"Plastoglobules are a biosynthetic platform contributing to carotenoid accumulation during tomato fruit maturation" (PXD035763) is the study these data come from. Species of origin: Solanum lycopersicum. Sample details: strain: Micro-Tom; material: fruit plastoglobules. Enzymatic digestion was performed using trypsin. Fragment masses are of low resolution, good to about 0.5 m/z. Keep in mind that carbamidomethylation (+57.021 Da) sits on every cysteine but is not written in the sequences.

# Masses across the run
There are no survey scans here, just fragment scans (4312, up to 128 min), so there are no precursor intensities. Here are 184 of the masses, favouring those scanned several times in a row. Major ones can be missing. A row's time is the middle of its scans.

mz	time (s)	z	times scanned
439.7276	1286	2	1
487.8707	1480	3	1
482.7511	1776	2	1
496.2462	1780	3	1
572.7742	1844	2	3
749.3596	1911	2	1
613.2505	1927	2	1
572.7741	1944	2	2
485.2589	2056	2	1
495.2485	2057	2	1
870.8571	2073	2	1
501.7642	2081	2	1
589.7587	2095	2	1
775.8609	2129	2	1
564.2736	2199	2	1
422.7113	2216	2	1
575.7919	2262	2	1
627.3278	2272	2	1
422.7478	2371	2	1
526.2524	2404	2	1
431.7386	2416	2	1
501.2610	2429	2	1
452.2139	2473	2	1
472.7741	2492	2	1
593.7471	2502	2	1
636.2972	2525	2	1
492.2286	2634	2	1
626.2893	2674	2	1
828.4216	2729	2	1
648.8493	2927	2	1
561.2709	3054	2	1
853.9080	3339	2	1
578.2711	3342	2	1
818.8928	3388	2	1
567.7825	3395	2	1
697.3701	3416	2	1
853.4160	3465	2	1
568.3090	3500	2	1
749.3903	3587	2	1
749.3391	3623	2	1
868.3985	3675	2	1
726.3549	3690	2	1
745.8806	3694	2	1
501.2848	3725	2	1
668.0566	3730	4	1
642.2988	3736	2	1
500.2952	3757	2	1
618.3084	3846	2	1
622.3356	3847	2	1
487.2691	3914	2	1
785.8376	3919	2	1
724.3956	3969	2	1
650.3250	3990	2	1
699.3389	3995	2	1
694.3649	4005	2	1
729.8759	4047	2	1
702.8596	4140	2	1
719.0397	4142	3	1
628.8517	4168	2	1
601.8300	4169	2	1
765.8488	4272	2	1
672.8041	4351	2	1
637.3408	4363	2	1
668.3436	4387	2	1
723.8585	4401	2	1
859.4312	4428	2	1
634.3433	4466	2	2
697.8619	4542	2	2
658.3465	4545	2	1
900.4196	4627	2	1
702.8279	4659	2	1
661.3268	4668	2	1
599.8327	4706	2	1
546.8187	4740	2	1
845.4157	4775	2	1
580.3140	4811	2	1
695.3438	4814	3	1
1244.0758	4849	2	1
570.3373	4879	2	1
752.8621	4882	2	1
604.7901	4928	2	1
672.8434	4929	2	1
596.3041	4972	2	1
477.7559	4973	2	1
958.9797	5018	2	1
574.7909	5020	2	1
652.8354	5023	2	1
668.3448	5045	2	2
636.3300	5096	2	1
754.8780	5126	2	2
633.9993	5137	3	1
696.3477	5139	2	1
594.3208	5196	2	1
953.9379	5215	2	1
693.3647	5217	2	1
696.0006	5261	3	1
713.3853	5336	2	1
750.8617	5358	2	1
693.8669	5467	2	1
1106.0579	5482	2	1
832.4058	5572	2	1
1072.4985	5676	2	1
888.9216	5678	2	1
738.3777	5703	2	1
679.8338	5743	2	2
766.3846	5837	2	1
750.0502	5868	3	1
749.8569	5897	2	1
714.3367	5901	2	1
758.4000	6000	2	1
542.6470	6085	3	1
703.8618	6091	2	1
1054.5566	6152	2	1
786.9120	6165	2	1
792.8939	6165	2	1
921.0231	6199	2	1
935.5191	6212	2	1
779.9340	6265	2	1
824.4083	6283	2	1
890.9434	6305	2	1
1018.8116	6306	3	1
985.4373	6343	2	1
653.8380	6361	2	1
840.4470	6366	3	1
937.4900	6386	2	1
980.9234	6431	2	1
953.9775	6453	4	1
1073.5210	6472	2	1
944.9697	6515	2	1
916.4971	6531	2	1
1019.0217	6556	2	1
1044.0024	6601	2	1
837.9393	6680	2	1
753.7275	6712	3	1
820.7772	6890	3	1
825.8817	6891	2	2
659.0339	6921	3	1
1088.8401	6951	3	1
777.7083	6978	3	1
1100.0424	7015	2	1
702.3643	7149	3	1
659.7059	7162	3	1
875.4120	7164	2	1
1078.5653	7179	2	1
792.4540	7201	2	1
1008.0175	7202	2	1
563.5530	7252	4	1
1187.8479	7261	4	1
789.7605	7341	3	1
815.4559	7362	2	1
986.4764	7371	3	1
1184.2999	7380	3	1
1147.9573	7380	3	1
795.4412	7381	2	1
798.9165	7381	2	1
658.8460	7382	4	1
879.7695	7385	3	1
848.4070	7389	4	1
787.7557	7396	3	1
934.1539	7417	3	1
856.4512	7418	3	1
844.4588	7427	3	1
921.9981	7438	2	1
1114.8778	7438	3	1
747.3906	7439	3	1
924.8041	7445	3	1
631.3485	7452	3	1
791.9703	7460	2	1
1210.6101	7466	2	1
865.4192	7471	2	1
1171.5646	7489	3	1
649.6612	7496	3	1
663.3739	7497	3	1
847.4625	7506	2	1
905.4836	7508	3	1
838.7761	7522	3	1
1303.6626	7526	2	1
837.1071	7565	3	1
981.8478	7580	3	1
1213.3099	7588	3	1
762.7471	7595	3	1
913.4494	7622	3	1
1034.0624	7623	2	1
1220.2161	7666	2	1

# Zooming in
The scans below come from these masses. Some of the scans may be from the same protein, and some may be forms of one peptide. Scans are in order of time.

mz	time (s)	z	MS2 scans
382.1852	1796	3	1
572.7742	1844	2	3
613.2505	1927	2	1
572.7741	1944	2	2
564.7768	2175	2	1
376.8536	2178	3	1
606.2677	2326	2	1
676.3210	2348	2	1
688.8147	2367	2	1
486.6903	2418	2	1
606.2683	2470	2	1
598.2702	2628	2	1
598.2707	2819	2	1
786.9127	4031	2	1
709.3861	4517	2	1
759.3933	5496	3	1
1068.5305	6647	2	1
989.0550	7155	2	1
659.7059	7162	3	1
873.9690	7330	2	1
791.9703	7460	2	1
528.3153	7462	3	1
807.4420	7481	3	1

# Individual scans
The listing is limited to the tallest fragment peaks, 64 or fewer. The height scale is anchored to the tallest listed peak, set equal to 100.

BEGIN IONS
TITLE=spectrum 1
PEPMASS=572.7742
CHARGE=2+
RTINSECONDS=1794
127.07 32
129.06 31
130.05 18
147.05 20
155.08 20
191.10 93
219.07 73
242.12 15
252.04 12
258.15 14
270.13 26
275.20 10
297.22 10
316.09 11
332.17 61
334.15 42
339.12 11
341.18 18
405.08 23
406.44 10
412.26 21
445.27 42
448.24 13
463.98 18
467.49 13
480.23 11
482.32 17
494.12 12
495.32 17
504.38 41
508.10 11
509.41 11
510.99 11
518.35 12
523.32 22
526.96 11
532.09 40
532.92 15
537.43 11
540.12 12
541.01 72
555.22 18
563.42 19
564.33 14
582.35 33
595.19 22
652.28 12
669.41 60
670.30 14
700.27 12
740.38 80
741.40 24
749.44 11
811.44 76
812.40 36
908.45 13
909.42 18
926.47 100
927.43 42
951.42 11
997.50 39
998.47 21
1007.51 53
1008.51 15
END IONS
Proposed peptide: M[+15.9949]ADAASHLGQK (99%)
From: Oleosin (LOC101258512, A0A3Q7F876)
Peak annotations: 147.05: y1 | 275.20: y2 | 332.17: y3 | 445.27: y4 | 582.35: y5 | 669.41: y6 | 740.38: y7 | 811.44: y8 | 406.44: y8^2+ | 926.47: y9 | 463.98: y9^2+ | 997.50: y10 | 219.07: b2 | 334.15: b3 | 405.08: b4 | 700.27: b7 | 129.06: y1-H2O | 258.15: y2-NH3 | 908.45: y9-H2O | 909.42: y9-NH3 | 316.09: b3-H2O | 191.10: a2 | 670.30: y6 13C | 741.40: y7 13C | 812.40: y8 13C | 927.43: y9 13C

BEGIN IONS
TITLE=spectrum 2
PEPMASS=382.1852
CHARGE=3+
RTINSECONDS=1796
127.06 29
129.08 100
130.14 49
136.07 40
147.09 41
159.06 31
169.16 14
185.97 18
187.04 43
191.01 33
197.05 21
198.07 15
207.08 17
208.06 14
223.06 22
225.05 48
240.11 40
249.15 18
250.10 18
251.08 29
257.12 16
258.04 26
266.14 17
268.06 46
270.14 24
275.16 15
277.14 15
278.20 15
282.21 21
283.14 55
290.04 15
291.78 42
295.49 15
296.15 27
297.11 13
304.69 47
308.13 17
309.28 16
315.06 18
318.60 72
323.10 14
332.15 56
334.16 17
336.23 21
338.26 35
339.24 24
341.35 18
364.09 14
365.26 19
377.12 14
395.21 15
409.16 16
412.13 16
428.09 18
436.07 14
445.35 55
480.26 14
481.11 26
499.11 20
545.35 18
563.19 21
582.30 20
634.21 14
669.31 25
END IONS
The same neutral mass as scan 1, in a different charge state and at about the same time. Shared peaks include that scan's b3, y1, y2, y3, y4, y5 and y6.
Proposed peptide: M[+15.9949]ADAASHLGQK (99%)
From: Oleosin (LOC101258512, A0A3Q7F876)
Peak annotations: 147.09: y1 | 275.16: y2 | 332.15: y3 | 445.35: y4 | 582.30: y5 | 291.78: y5^2+ | 669.31: y6 | 334.16: b3 | 563.19: b6 | 282.21: b6^2+ | 129.08: y1-H2O | 191.01: a2

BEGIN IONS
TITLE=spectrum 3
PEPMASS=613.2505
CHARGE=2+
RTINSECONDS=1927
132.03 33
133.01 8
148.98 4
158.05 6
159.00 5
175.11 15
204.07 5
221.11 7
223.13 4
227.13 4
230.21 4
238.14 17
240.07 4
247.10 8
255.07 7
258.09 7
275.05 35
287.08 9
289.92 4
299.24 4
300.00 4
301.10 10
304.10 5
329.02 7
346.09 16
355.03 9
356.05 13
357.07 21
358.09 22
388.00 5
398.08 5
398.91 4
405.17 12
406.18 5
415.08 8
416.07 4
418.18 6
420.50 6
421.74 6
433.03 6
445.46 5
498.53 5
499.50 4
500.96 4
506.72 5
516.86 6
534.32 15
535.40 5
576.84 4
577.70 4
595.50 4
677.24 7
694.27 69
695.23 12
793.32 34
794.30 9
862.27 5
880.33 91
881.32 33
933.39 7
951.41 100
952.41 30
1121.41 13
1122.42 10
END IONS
Proposed peptide: NCASVCETER (99%)
From: Defensin-like protein (DEFL1, A0A3Q7H3Y0)
Peak annotations: 175.11: y1 | 304.10: y2 | 405.17: y3 | 534.32: y4 | 694.27: y5 | 793.32: y6 | 880.33: y7 | 951.41: y8 | 275.05: b2 | 346.09: b3 | 433.03: b4 | 158.05: y1-NH3 | 287.08: y2-NH3 | 677.24: y5-NH3 | 862.27: y7-H2O | 933.39: y8-H2O | 258.09: b2-NH3 | 329.02: b3-NH3 | 415.08: b4-H2O | 247.10: a2 | 406.18: y3 13C | 535.40: y4 13C | 695.23: y5 13C | 794.30: y6 13C | 881.32: y7 13C | 952.41: y8 13C

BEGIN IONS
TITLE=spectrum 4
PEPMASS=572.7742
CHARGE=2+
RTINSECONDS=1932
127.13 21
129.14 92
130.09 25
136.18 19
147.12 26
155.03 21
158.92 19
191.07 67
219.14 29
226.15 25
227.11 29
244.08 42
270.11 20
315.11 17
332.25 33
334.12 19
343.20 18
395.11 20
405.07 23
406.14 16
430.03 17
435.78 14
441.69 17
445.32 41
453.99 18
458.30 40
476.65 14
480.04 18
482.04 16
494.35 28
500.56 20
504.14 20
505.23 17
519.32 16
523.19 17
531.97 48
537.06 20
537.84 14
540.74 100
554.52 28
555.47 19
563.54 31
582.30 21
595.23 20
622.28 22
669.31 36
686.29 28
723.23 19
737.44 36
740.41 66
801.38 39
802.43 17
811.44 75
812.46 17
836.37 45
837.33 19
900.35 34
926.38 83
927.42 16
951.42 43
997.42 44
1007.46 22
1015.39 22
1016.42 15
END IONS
Same precursor as scan 1, but 2 min later. Recurring here: that scan's y3, y4, y5, y6, y7, y8, y9 and y10.
Proposed peptide: M[+15.9949]ADAASHLGQK (99%)
From: Oleosin (LOC101258512, A0A3Q7F876)
Peak annotations: 147.12: y1 | 332.25: y3 | 445.32: y4 | 582.30: y5 | 669.31: y6 | 740.41: y7 | 811.44: y8 | 926.38: y9 | 997.42: y10 | 219.14: b2 | 334.12: b3 | 405.07: b4 | 129.14: y1-H2O | 315.11: y3-NH3 | 191.07: a2 | 563.54: parent-H2O^2+ | 812.46: y8 13C | 927.42: y9 13C

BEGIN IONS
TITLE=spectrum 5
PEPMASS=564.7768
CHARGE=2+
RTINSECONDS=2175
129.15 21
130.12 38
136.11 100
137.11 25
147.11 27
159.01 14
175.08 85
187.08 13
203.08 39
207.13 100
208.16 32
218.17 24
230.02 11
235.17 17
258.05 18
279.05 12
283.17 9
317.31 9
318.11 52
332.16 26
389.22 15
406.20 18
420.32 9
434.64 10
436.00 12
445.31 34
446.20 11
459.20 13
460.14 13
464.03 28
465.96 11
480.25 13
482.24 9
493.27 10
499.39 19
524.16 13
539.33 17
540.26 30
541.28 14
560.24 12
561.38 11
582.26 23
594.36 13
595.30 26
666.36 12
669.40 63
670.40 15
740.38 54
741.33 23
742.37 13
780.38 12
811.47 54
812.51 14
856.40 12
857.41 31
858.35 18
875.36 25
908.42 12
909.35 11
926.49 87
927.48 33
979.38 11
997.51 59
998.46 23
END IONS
Against scan 2, this peptide measures about 15.99 Da lighter. The peaks in common include that scan's y1, y3, y4, y5 and y6. Shifted by that mass: that scan's b3 to 318.11.
Proposed peptide: MADAASHLGQK (99%)
From: Oleosin (LOC101258512, A0A3Q7F876)
Peak annotations: 147.11: y1 | 332.16: y3 | 445.31: y4 | 582.26: y5 | 669.40: y6 | 740.38: y7 | 811.47: y8 | 406.20: y8^2+ | 926.49: y9 | 997.51: y10 | 499.39: y10^2+ | 203.08: b2 | 318.11: b3 | 389.22: b4 | 129.15: y1-H2O | 130.12: y1-NH3 | 908.42: y9-H2O | 666.36: b7-H2O | 175.08: a2 | 446.20: y4 13C | 670.40: y6 13C | 741.33: y7 13C | 812.51: y8 13C | 927.48: y9 13C | 998.46: y10 13C

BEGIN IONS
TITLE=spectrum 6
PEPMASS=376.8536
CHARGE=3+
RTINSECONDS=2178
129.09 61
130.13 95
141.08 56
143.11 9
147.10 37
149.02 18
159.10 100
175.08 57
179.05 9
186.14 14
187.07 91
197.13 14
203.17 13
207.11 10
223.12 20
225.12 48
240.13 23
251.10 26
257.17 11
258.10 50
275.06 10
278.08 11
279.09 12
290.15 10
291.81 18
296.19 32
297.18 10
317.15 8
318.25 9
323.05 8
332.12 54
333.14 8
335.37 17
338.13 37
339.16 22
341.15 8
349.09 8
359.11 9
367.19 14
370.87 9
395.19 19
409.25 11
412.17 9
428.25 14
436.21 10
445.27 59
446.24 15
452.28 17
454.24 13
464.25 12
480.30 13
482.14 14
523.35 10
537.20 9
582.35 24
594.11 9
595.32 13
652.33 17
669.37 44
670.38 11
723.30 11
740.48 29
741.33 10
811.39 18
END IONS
The same neutral mass as scan 5, at another charge and at about the same time. The peaks in common include that scan's b2, y1, y3, y4, y5, y6, y7 and y8.
Proposed peptide: MADAASHLGQK (99%)
From: Oleosin (LOC101258512, A0A3Q7F876)
Peak annotations: 147.10: y1 | 275.06: y2 | 332.12: y3 | 445.27: y4 | 582.35: y5 | 291.81: y5^2+ | 669.37: y6 | 335.37: y6^2+ | 740.48: y7 | 811.39: y8 | 203.17: b2 | 129.09: y1-H2O | 130.13: y1-NH3 | 257.17: y2-H2O | 258.10: y2-NH3 | 175.08: a2 | 290.15: a3 | 446.24: y4 13C | 670.38: y6 13C | 741.33: y7 13C

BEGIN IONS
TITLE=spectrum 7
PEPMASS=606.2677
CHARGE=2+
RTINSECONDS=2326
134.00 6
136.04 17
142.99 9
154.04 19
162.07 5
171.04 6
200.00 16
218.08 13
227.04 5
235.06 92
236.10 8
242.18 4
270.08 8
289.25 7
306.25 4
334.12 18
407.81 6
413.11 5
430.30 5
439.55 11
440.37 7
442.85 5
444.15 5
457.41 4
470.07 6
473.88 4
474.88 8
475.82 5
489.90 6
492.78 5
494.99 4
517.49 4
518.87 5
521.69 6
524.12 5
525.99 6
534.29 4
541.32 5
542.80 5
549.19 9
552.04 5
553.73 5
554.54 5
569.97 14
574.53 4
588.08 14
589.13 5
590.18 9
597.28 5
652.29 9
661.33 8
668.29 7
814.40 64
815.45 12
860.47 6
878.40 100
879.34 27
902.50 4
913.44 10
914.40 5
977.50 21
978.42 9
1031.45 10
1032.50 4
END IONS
Proposed peptide: SM[+15.9949]VPESM[+15.9949]EAAK (99%)
From: Oleosin (LOC101258512, A0A3Q7F876)
Peak annotations: 218.08: y2 | 289.25: y3 | 652.29: y6 | 878.40: y8 | 439.55: y8^2+ | 977.50: y9 | 235.06: b2 | 334.12: b3 | 860.47: y8-H2O | 413.11: b4-H2O | 306.25: a3 | 597.28: parent-H2O^2+ | 879.34: y8 13C | 978.42: y9 13C

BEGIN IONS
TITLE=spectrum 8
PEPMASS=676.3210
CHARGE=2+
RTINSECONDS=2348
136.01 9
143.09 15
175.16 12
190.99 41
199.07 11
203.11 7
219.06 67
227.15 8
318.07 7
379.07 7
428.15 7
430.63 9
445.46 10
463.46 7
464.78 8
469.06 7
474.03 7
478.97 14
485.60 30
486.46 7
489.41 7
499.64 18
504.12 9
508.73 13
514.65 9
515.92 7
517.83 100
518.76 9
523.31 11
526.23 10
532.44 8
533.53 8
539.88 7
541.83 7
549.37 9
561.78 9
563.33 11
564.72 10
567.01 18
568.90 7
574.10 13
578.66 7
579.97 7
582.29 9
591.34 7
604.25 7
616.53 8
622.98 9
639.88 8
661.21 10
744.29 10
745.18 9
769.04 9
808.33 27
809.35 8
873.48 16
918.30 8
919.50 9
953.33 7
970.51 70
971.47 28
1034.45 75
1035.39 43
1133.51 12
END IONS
Proposed peptide: SMVPESM[+15.9949]EAAKR (99%)
From: Oleosin (LOC101258512, A0A3Q7F876)
Peak annotations: 175.16: y1 | 808.33: y7 | 1034.45: y9 | 517.83: y9^2+ | 1133.51: y10 | 219.06: b2 | 318.07: b3 | 428.15: y4-NH3 | 508.73: y9-H2O^2+ | 526.23: b5-H2O | 190.99: a2 | 809.35: y7 13C | 1035.39: y9 13C

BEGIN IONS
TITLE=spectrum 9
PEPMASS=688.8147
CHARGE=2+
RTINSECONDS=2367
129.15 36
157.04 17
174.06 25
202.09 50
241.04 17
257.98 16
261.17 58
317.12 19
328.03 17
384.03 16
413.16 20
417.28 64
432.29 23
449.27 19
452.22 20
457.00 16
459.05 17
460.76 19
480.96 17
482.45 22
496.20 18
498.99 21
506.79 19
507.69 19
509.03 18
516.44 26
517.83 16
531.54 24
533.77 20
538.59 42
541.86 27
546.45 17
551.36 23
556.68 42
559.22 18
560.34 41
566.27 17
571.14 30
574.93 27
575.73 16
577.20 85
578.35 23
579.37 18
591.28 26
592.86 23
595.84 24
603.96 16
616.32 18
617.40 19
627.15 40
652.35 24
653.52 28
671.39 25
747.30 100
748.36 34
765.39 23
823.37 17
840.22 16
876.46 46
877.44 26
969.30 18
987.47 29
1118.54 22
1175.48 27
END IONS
Proposed peptide: NSGNQEGICGVNK (99%)
From: Cysteine protease (A0A3Q7GBL5)
Peak annotations: 261.17: y2 | 417.28: y4 | 577.20: y5 | 747.30: y7 | 876.46: y8 | 1118.54: y10 | 1175.48: y11 | 202.09: b2 | 129.15: y1-H2O | 987.47: y9-NH3 | 241.04: b3-H2O | 174.06: a2 | 578.35: y5 13C | 748.36: y7 13C | 877.44: y8 13C

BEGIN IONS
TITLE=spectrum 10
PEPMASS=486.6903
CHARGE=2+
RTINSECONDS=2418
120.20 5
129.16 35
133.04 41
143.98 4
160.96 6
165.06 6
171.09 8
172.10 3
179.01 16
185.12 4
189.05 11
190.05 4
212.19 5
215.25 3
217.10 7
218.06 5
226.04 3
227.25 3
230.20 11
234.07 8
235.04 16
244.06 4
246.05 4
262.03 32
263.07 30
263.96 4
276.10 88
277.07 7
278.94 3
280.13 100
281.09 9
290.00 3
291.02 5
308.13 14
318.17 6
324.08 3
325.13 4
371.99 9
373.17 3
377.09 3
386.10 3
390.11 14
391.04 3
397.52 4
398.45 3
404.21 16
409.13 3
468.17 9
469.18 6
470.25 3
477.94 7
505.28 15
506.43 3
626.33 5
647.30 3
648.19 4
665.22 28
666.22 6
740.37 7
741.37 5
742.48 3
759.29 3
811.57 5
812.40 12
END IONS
Proposed peptide: CFCTKPC (99%)
From: Defensin-like protein (DEFL1, A0A3Q7H3Y0)
Peak annotations: 179.01: y1 | 276.10: y2 | 404.21: y3 | 505.28: y4 | 665.22: y5 | 812.40: y6 | 308.13: b2 | 468.17: b3 | 647.30: y5-H2O | 133.04: a1 | 280.13: a2 | 120.20: imm F | 506.43: y4 13C | 666.22: y5 13C

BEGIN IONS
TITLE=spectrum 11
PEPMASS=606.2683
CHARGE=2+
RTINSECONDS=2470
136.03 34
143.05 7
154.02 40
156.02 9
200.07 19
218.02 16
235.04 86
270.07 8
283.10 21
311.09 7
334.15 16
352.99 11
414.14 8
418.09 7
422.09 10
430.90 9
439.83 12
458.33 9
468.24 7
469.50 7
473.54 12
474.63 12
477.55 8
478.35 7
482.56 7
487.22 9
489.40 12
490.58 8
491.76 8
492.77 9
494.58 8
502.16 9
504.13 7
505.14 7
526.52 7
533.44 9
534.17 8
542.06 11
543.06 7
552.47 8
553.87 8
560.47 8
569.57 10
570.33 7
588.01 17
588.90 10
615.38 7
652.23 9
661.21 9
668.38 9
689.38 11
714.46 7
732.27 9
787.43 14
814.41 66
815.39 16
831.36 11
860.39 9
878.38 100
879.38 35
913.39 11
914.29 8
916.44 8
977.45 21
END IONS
Same precursor as scan 7, but 2 min later. The peaks in common include that scan's b2, b3, y6, y8, y8^2+ and y9.
Proposed peptide: SM[+15.9949]VPESM[+15.9949]EAAK (99%)
From: Oleosin (LOC101258512, A0A3Q7F876)
Peak annotations: 418.09: y4 | 283.10: y5^2+ | 652.23: y6 | 878.38: y8 | 439.83: y8^2+ | 977.45: y9 | 489.40: y9^2+ | 235.04: b2 | 334.15: b3 | 200.07: y2-H2O | 860.39: y8-H2O | 414.14: b4-NH3 | 218.02: y2 or b2-NH3 | 879.38: y8 13C

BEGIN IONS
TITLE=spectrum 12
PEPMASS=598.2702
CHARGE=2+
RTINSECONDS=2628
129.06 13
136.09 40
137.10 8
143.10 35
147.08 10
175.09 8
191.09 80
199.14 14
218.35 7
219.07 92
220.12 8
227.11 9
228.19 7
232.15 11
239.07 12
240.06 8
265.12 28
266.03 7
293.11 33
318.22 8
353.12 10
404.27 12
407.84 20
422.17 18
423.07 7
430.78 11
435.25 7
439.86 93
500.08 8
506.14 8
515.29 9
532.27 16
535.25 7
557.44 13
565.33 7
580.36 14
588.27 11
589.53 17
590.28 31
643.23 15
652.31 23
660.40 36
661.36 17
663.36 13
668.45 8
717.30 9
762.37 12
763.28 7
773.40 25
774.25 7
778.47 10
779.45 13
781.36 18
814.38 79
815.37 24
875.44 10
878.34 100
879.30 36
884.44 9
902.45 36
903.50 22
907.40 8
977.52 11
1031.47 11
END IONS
Relative to scan 7, this peptide measures about 15.99 Da lighter. The peaks in common include that scan's y2, y6, y8, y8^2+ and y9. Shifted by that mass: scan 7's b2 to 219.07, b3 to 318.22.
Proposed peptide: SMVPESM[+15.9949]EAAK (99%)
From: Oleosin (LOC101258512, A0A3Q7F876)
Peak annotations: 147.08: y1 | 218.35: y2 | 565.33: y5 | 652.31: y6 | 781.36: y7 | 878.34: y8 | 439.86: y8^2+ | 977.52: y9 | 219.07: b2 | 318.22: b3 | 778.47: b7 | 907.40: b8 | 129.06: y1-H2O | 1031.47: b10-H2O | 191.09: a2 | 589.53: parent-H2O^2+ | 879.30: y8 13C

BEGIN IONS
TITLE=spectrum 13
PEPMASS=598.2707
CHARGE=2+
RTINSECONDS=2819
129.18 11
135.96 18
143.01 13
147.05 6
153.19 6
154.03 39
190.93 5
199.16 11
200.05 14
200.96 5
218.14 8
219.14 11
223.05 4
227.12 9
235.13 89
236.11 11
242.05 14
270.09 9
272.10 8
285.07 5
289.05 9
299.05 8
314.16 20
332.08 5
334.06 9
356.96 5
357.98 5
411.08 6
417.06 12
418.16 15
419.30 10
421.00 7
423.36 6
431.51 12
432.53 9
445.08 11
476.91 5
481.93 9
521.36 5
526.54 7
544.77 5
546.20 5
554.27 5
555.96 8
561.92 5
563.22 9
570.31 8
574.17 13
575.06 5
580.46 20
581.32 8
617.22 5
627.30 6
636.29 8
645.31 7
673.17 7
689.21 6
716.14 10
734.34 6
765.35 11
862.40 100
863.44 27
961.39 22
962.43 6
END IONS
Compared with scan 7, this peptide measures about 15.99 Da lighter. The peaks in common include that scan's b2, b3, y2 and y3. Shifted by that mass: scan 7's y6 to 636.29, y8 to 862.40, y9 to 961.39.
Proposed peptide: SM[+15.9949]VPESMEAAK (99%)
From: Oleosin (LOC101258512, A0A3Q7F876)
Peak annotations: 147.05: y1 | 218.14: y2 | 289.05: y3 | 418.16: y4 | 636.29: y6 | 765.35: y7 | 862.40: y8 | 961.39: y9 | 235.13: b2 | 334.06: b3 | 129.18: y1-H2O | 200.05: y2-H2O | 272.10: y3-NH3 | 863.44: y8 13C | 962.43: y9 13C

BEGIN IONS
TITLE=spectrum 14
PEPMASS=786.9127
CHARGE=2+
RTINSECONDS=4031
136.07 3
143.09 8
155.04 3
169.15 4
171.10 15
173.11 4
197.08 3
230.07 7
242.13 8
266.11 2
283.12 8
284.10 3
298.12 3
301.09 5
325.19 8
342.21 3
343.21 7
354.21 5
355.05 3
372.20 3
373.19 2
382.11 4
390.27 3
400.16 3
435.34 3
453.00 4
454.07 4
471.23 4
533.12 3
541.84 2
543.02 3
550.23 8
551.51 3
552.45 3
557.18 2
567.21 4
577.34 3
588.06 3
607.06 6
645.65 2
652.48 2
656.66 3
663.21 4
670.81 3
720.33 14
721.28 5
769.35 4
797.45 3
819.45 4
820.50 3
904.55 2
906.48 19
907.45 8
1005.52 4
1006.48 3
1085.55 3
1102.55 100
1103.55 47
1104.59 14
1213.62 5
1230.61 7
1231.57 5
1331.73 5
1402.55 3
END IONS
Proposed peptide: AVATQPVSVGICGSAR (99%)
From: Cysteine protease (A0A3Q7GBL5)
Peak annotations: 390.27: y4 | 550.23: y5 | 663.21: y6 | 720.33: y7 | 819.45: y8 | 906.48: y9 | 1102.55: y11 | 1230.61: y12 | 1331.73: y13 | 171.10: b2 | 242.13: b3 | 343.21: b4 | 471.23: b5 | 372.20: y4-H2O | 533.12: y5-NH3 | 1085.55: y11-NH3 | 1213.62: y12-NH3 | 325.19: b4-H2O | 143.09: a2 | 721.28: y7 13C | 820.50: y8 13C | 907.45: y9 13C | 1103.55: y11 13C | 1231.57: y12 13C

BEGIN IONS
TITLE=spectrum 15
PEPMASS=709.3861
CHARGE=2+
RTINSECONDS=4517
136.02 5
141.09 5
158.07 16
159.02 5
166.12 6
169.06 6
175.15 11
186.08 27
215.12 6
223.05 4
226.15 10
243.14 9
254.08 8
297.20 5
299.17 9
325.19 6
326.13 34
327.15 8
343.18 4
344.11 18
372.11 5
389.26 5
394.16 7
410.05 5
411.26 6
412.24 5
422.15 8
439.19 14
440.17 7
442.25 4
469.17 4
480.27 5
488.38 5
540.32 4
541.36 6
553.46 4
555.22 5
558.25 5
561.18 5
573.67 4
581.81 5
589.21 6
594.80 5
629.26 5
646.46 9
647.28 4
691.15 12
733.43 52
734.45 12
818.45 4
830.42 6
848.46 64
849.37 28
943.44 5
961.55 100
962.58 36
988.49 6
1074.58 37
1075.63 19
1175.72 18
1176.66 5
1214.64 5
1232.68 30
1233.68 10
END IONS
Proposed peptide: NAGTIIDSGTVITR (99%)
From: Peptidase A1 domain-containing protein (LOC101264237, K4CLT6)
Peak annotations: 175.15: y1 | 389.26: y3 | 488.38: y4 | 646.46: y6 | 733.43: y7 | 848.46: y8 | 961.55: y9 | 1074.58: y10 | 1175.72: y11 | 1232.68: y12 | 186.08: b2 | 243.14: b3 | 344.11: b4 | 830.42: y8-H2O | 943.44: y9-H2O | 1214.64: y12-H2O | 169.06: b2-NH3 | 226.15: b3-NH3 | 326.13: b4-H2O | 439.19: b5-H2O | 553.46: b6-NH3 | 215.12: a3 | 158.07: a2 or y1-NH3 | 647.28: y6 13C | 734.45: y7 13C | 849.37: y8 13C | 962.58: y9 13C | 1075.63: y10 13C | 1176.66: y11 13C | 1233.68: y12 13C

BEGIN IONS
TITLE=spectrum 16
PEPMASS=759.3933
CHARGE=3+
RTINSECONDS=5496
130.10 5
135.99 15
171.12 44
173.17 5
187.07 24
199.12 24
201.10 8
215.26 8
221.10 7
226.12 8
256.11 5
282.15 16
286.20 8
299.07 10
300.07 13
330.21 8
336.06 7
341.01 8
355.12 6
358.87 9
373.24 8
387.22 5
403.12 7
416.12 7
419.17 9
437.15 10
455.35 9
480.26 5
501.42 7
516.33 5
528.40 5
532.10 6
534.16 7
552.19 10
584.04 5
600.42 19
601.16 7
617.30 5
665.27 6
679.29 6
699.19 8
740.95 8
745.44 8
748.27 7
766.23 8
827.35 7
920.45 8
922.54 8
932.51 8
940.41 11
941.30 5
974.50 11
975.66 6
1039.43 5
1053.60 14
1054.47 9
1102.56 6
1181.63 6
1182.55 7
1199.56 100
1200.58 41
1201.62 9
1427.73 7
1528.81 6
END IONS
Proposed peptide: VVTIDGYTDIPQNDEDKLLK (99%)
From: Cysteine protease (A0A3Q7GBL5)
Peak annotations: 187.07: y3^2+ | 501.42: y4 | 745.44: y6 | 974.50: y8 | 1102.56: y9 | 552.19: y9^2+ | 1199.56: y10 | 600.42: y10^2+ | 1427.73: y12 | 1528.81: y13 | 932.51: y16^2+ | 1039.43: y18^2+ | 199.12: b2 | 300.07: b3 | 528.40: b5 | 748.27: b7 | 766.23: b14^2+ | 130.10: y1-NH3 | 1181.63: y10-H2O | 1182.55: y10-NH3 | 282.15: b3-H2O | 171.12: a2 | 135.99: imm Y | 975.66: y8 13C | 1200.58: y10 13C

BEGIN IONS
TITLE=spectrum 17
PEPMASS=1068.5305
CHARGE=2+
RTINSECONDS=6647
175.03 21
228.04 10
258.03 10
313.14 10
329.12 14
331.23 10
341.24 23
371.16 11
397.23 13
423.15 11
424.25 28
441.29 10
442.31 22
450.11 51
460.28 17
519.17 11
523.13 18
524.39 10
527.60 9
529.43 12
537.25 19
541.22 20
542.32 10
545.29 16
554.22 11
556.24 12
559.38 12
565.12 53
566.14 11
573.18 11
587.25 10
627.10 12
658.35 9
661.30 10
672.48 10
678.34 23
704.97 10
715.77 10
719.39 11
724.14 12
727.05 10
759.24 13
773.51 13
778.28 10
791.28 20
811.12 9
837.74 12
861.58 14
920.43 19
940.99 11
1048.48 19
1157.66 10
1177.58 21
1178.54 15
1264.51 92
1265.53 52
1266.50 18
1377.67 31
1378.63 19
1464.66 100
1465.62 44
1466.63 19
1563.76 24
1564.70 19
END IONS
Proposed peptide: ITTGSLVSLSEQELIDCDR (99%)
From: Cysteine protease (A0A3Q7GBL5)
Peak annotations: 175.03: y1 | 450.11: y3 | 565.12: y4 | 678.34: y5 | 791.28: y6 | 920.43: y7 | 1048.48: y8 | 1177.58: y9 | 1264.51: y10 | 1377.67: y11 | 1464.66: y12 | 1563.76: y13 | 460.28: b5 | 573.18: b6 | 672.48: b7 | 661.30: y5-NH3 | 442.31: b5-H2O | 545.29: a6 | 566.14: y4 13C | 1178.54: y9 13C | 1265.53: y10 13C | 1378.63: y11 13C | 1465.62: y12 13C | 1564.70: y13 13C

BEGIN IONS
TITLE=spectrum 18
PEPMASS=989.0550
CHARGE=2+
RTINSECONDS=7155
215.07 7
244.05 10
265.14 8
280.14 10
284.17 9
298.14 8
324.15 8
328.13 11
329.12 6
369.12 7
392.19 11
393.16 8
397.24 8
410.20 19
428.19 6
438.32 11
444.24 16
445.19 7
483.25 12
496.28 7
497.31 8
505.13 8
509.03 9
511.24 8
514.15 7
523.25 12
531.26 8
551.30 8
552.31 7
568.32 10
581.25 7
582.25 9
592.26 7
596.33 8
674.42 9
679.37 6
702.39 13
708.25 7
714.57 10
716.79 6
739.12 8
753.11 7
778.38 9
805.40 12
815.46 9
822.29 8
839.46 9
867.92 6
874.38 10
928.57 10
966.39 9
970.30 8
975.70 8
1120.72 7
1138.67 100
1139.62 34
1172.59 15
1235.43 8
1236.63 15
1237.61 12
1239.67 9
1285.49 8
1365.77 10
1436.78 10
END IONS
Proposed peptide: ENPSIANIPILLNGSPVTK (99%)
From: Wound-induced proteinase inhibitor 1 (LOC101247557, A0A3Q7I868)
Peak annotations: 444.24: y4 | 531.26: y5 | 702.39: y7 | 815.46: y8 | 928.57: y9 | 1138.67: y11 | 1365.77: y13 | 1436.78: y14 | 244.05: b2 | 428.19: b4 | 839.46: b8 | 1120.72: y11-H2O | 674.42: y13-H2O^2+ | 324.15: b3-NH3 | 410.20: b4-H2O | 523.25: b5-H2O | 708.25: b7-H2O | 822.29: b8-NH3 | 445.19: y4 13C | 1139.62: y11 13C

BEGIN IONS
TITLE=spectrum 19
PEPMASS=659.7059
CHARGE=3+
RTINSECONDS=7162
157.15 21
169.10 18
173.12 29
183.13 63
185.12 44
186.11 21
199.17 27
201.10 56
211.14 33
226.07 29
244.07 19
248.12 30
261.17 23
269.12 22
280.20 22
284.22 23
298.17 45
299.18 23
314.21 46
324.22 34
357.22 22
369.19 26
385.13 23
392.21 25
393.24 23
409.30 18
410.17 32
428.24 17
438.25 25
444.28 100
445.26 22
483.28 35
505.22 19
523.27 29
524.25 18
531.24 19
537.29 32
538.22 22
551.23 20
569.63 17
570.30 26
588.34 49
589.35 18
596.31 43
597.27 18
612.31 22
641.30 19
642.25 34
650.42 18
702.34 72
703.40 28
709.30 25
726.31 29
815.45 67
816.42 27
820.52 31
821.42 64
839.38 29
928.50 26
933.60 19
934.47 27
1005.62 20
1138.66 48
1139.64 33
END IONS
The same neutral mass as scan 18, in a different charge state and at about the same time. Shared peaks include that scan's b4, b8, y4, y5, y7, y8, y9 and y11.
Proposed peptide: ENPSIANIPILLNGSPVTK (99%)
From: Wound-induced proteinase inhibitor 1 (LOC101247557, A0A3Q7I868)
Peak annotations: 248.12: y2 | 444.28: y4 | 531.24: y5 | 588.34: y6 | 702.34: y7 | 815.45: y8 | 928.50: y9 | 1138.66: y11 | 244.07: b2 | 428.24: b4 | 612.31: b6 | 726.31: b7 | 839.38: b8 | 226.07: b2-H2O | 410.17: b4-H2O | 523.27: b5-H2O | 709.30: b7-NH3 | 821.42: b8-H2O | 570.30: y6-H2O or y11^2+ | 445.26: y4 13C | 589.35: y6 13C | 703.40: y7 13C | 816.42: y8 13C | 1139.64: y11 13C

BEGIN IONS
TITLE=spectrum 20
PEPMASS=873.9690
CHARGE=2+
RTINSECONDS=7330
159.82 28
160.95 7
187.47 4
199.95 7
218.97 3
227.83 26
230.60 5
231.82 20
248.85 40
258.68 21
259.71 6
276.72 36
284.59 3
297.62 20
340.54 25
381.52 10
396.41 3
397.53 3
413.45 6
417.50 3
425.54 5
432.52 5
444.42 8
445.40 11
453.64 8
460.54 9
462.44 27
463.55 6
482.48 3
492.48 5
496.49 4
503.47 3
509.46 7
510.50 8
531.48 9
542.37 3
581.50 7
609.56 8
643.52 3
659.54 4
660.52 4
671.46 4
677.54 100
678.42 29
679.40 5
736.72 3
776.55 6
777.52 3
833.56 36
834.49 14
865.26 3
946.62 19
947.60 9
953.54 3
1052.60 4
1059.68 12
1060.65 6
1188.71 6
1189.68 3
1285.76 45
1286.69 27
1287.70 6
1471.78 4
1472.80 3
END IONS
Proposed peptide: QFWPELIGVPAQYAK (99%)
From: Wound-induced proteinase inhibitor 1 (LOC101247557, A0A3Q7I868)
Peak annotations: 509.46: y4 | 677.54: y6 | 776.55: y7 | 833.56: y8 | 417.50: y8^2+ | 946.62: y9 | 1059.68: y10 | 1188.71: y11 | 1285.76: y12 | 643.52: y12^2+ | 1471.78: y13 | 736.72: y13^2+ | 462.44: b3 | 659.54: y6-H2O | 444.42: b3-H2O | 445.40: b3-NH3 | 542.37: b4-NH3 | 671.46: b5-NH3 | 953.54: b8-H2O | 1052.60: b9-H2O | 531.48: a4 | 463.55: b3 13C | 678.42: y6 13C | 777.52: y7 13C | 834.49: y8 13C | 947.60: y9 13C | 1060.65: y10 13C | 1189.68: y11 13C | 1286.69: y12 13C | 1472.80: y13 13C

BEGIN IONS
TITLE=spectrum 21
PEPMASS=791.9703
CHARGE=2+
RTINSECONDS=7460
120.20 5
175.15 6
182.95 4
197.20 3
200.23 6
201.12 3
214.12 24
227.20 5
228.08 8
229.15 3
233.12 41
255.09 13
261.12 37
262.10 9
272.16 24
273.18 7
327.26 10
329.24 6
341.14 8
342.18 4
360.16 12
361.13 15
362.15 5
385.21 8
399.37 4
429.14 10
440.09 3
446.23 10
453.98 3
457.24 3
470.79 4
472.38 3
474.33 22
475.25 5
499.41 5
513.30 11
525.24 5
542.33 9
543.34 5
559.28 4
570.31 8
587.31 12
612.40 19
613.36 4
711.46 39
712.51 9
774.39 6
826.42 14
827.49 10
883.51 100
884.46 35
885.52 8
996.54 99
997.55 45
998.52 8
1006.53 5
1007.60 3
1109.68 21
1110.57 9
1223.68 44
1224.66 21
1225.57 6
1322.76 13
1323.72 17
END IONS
Proposed peptide: LFVNILGDVVQIPR (99%)
From: Wound-induced proteinase inhibitor 1 (LOC101247557, A0A3Q7I868)
Peak annotations: 175.15: y1 | 272.16: y2 | 385.21: y3 | 513.30: y4 | 612.40: y5 | 711.46: y6 | 826.42: y7 | 883.51: y8 | 996.54: y9 | 1109.68: y10 | 1223.68: y11 | 1322.76: y12 | 261.12: b2 | 360.16: b3 | 474.33: b4 | 587.31: b5 | 255.09: y2-NH3 | 457.24: b4-NH3 | 570.31: b5-NH3 | 233.12: a2 | 446.23: a4 | 559.28: a5 | 120.20: imm F | 475.25: b4 13C | 613.36: y5 13C | 712.51: y6 13C | 884.46: y8 13C | 997.55: y9 13C | 1110.57: y10 13C | 1224.66: y11 13C

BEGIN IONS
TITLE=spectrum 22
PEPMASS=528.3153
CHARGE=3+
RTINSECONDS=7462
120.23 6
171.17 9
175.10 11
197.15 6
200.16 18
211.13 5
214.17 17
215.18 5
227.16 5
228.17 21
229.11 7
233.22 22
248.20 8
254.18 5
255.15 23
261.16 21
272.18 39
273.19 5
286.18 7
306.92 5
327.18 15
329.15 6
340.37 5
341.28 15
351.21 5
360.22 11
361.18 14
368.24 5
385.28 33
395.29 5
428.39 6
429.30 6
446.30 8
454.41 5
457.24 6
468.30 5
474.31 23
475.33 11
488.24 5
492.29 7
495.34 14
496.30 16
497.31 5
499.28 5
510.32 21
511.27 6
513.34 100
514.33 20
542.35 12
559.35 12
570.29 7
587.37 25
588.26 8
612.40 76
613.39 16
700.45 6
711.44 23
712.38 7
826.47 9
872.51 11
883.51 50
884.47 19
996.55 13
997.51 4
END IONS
Same neutral mass as scan 21, in a different charge state and at about the same time. Shared peaks include that scan's y2, y3, y4, y5, y6, y7, y8 and y9.
Proposed peptide: LFVNILGDVVQIPR (99%)
From: Wound-induced proteinase inhibitor 1 (LOC101247557, A0A3Q7I868)
Peak annotations: 175.10: y1 | 272.18: y2 | 385.28: y3 | 513.34: y4 | 612.40: y5 | 711.44: y6 | 826.47: y7 | 883.51: y8 | 996.55: y9 | 261.16: b2 | 360.22: b3 | 474.31: b4 | 587.37: b5 | 700.45: b6 | 872.51: b8 | 254.18: y2-H2O | 255.15: y2-NH3 | 368.24: y3-NH3 | 495.34: y4-H2O | 496.30: y4-NH3 | 457.24: b4-NH3 | 570.29: b5-NH3 | 233.22: a2 | 446.30: a4 | 559.35: a5 | 120.23: imm F | 497.31: y4-NH3 13C | 514.33: y4 13C | 588.26: b5 13C | 613.39: y5 13C | 712.38: y6 13C | 884.47: y8 13C | 997.51: y9 13C

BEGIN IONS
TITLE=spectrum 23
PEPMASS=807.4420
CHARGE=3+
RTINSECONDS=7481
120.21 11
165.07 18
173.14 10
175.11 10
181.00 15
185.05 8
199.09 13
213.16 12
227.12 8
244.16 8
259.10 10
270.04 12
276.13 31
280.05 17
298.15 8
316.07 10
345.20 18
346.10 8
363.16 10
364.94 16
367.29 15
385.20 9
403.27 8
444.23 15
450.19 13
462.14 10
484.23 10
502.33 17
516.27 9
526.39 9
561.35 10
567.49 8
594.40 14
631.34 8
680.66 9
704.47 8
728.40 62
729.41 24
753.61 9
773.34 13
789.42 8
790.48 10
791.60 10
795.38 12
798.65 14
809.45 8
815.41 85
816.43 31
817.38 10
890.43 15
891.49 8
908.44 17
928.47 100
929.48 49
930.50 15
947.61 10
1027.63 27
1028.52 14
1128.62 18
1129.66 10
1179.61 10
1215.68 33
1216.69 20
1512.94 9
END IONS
Proposed peptide: FQSVVSFLPTVSTVLSPEVVER (99%)
From: ATP synthase subunit gamma, mitochondrial (A0A3Q7FRU0)
Peak annotations: 175.11: y1 | 403.27: y3 | 502.33: y4 | 728.40: y6 | 364.94: y6^2+ | 815.41: y7 | 928.47: y8 | 1027.63: y9 | 1128.62: y10 | 1215.68: y11 | 1512.94: y14 | 276.13: b2 | 363.16: b3 | 462.14: b4 | 561.35: b5 | 795.38: b7 | 908.44: b8 | 385.20: y3-H2O | 484.23: y4-H2O | 259.10: b2-NH3 | 345.20: b3-H2O | 444.23: b4-H2O | 890.43: b8-H2O | 594.40: b11-H2O^2+ | 729.41: y6 13C | 816.43: y7 13C | 929.48: y8 13C | 1028.52: y9 13C | 1129.66: y10 13C | 1216.69: y11 13C

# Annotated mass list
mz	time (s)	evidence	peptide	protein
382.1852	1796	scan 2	M[+15.9949]ADAASHLGQK	Oleosin (A0A3Q7F876)
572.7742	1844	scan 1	M[+15.9949]ADAASHLGQK	Oleosin (A0A3Q7F876)
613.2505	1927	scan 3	NCASVCETER	DEFL1
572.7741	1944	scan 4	M[+15.9949]ADAASHLGQK	Oleosin (A0A3Q7F876)
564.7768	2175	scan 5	MADAASHLGQK	Oleosin (A0A3Q7F876)
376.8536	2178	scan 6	MADAASHLGQK	Oleosin (A0A3Q7F876)
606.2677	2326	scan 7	SM[+15.9949]VPESM[+15.9949]EAAK	Oleosin (A0A3Q7F876)
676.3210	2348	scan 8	SMVPESM[+15.9949]EAAKR	Oleosin (A0A3Q7F876)
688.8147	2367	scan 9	NSGNQEGICGVNK	Cysteine protease (A0A3Q7GBL5)
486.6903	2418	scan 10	CFCTKPC	DEFL1
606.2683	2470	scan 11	SM[+15.9949]VPESM[+15.9949]EAAK	Oleosin (A0A3Q7F876)
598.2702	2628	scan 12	SMVPESM[+15.9949]EAAK	Oleosin (A0A3Q7F876)
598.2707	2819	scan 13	SM[+15.9949]VPESMEAAK	Oleosin (A0A3Q7F876)
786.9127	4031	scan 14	AVATQPVSVGICGSAR	Cysteine protease (A0A3Q7GBL5)
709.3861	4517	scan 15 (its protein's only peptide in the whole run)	NAGTIIDSGTVITR	Peptidase A1 domain-containing protein (K4CLT6) (rests on one peptide)
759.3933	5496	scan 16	VVTIDGYTDIPQNDEDKLLK	Cysteine protease (A0A3Q7GBL5)
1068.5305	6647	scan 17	ITTGSLVSLSEQELIDCDR	Cysteine protease (A0A3Q7GBL5)
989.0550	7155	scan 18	ENPSIANIPILLNGSPVTK	Wound-induced proteinase inhibitor 1 (A0A3Q7I868)
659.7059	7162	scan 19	ENPSIANIPILLNGSPVTK	Wound-induced proteinase inhibitor 1 (A0A3Q7I868)
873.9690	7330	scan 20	QFWPELIGVPAQYAK	Wound-induced proteinase inhibitor 1 (A0A3Q7I868)
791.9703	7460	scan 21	LFVNILGDVVQIPR	Wound-induced proteinase inhibitor 1 (A0A3Q7I868)
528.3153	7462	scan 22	LFVNILGDVVQIPR	Wound-induced proteinase inhibitor 1 (A0A3Q7I868)
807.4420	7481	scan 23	FQSVVSFLPTVSTVLSPEVVER	ATP synthase subunit gamma, mitochondrial (A0A3Q7FRU0)

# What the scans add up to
- Scans 1, 2, 4, 5, 6, 7, 8, 11, 12 and 13: 3 peptides of Oleosin (LOC101258512, A0A3Q7F876). These scans cover residues 105-116 and 118-128 of its 149 residues.
- Scans 3 and 10: 2 peptides of Defensin-like protein (DEFL1, A0A3Q7H3Y0). These scans cover residues 50-59 and 72-78 of its 78 residues.
- Scans 9, 14, 16 and 17: 4 peptides of Cysteine protease (A0A3Q7GBL5). These scans cover residues 160-178, 226-261 and 318-330 of its 439 residues.
- Scans 18, 19, 20, 21 and 22: 3 peptides of Wound-induced proteinase inhibitor 1 (LOC101247557, A0A3Q7I868). These scans cover residues 49-63, 69-87 and 96-109 of its 111 residues.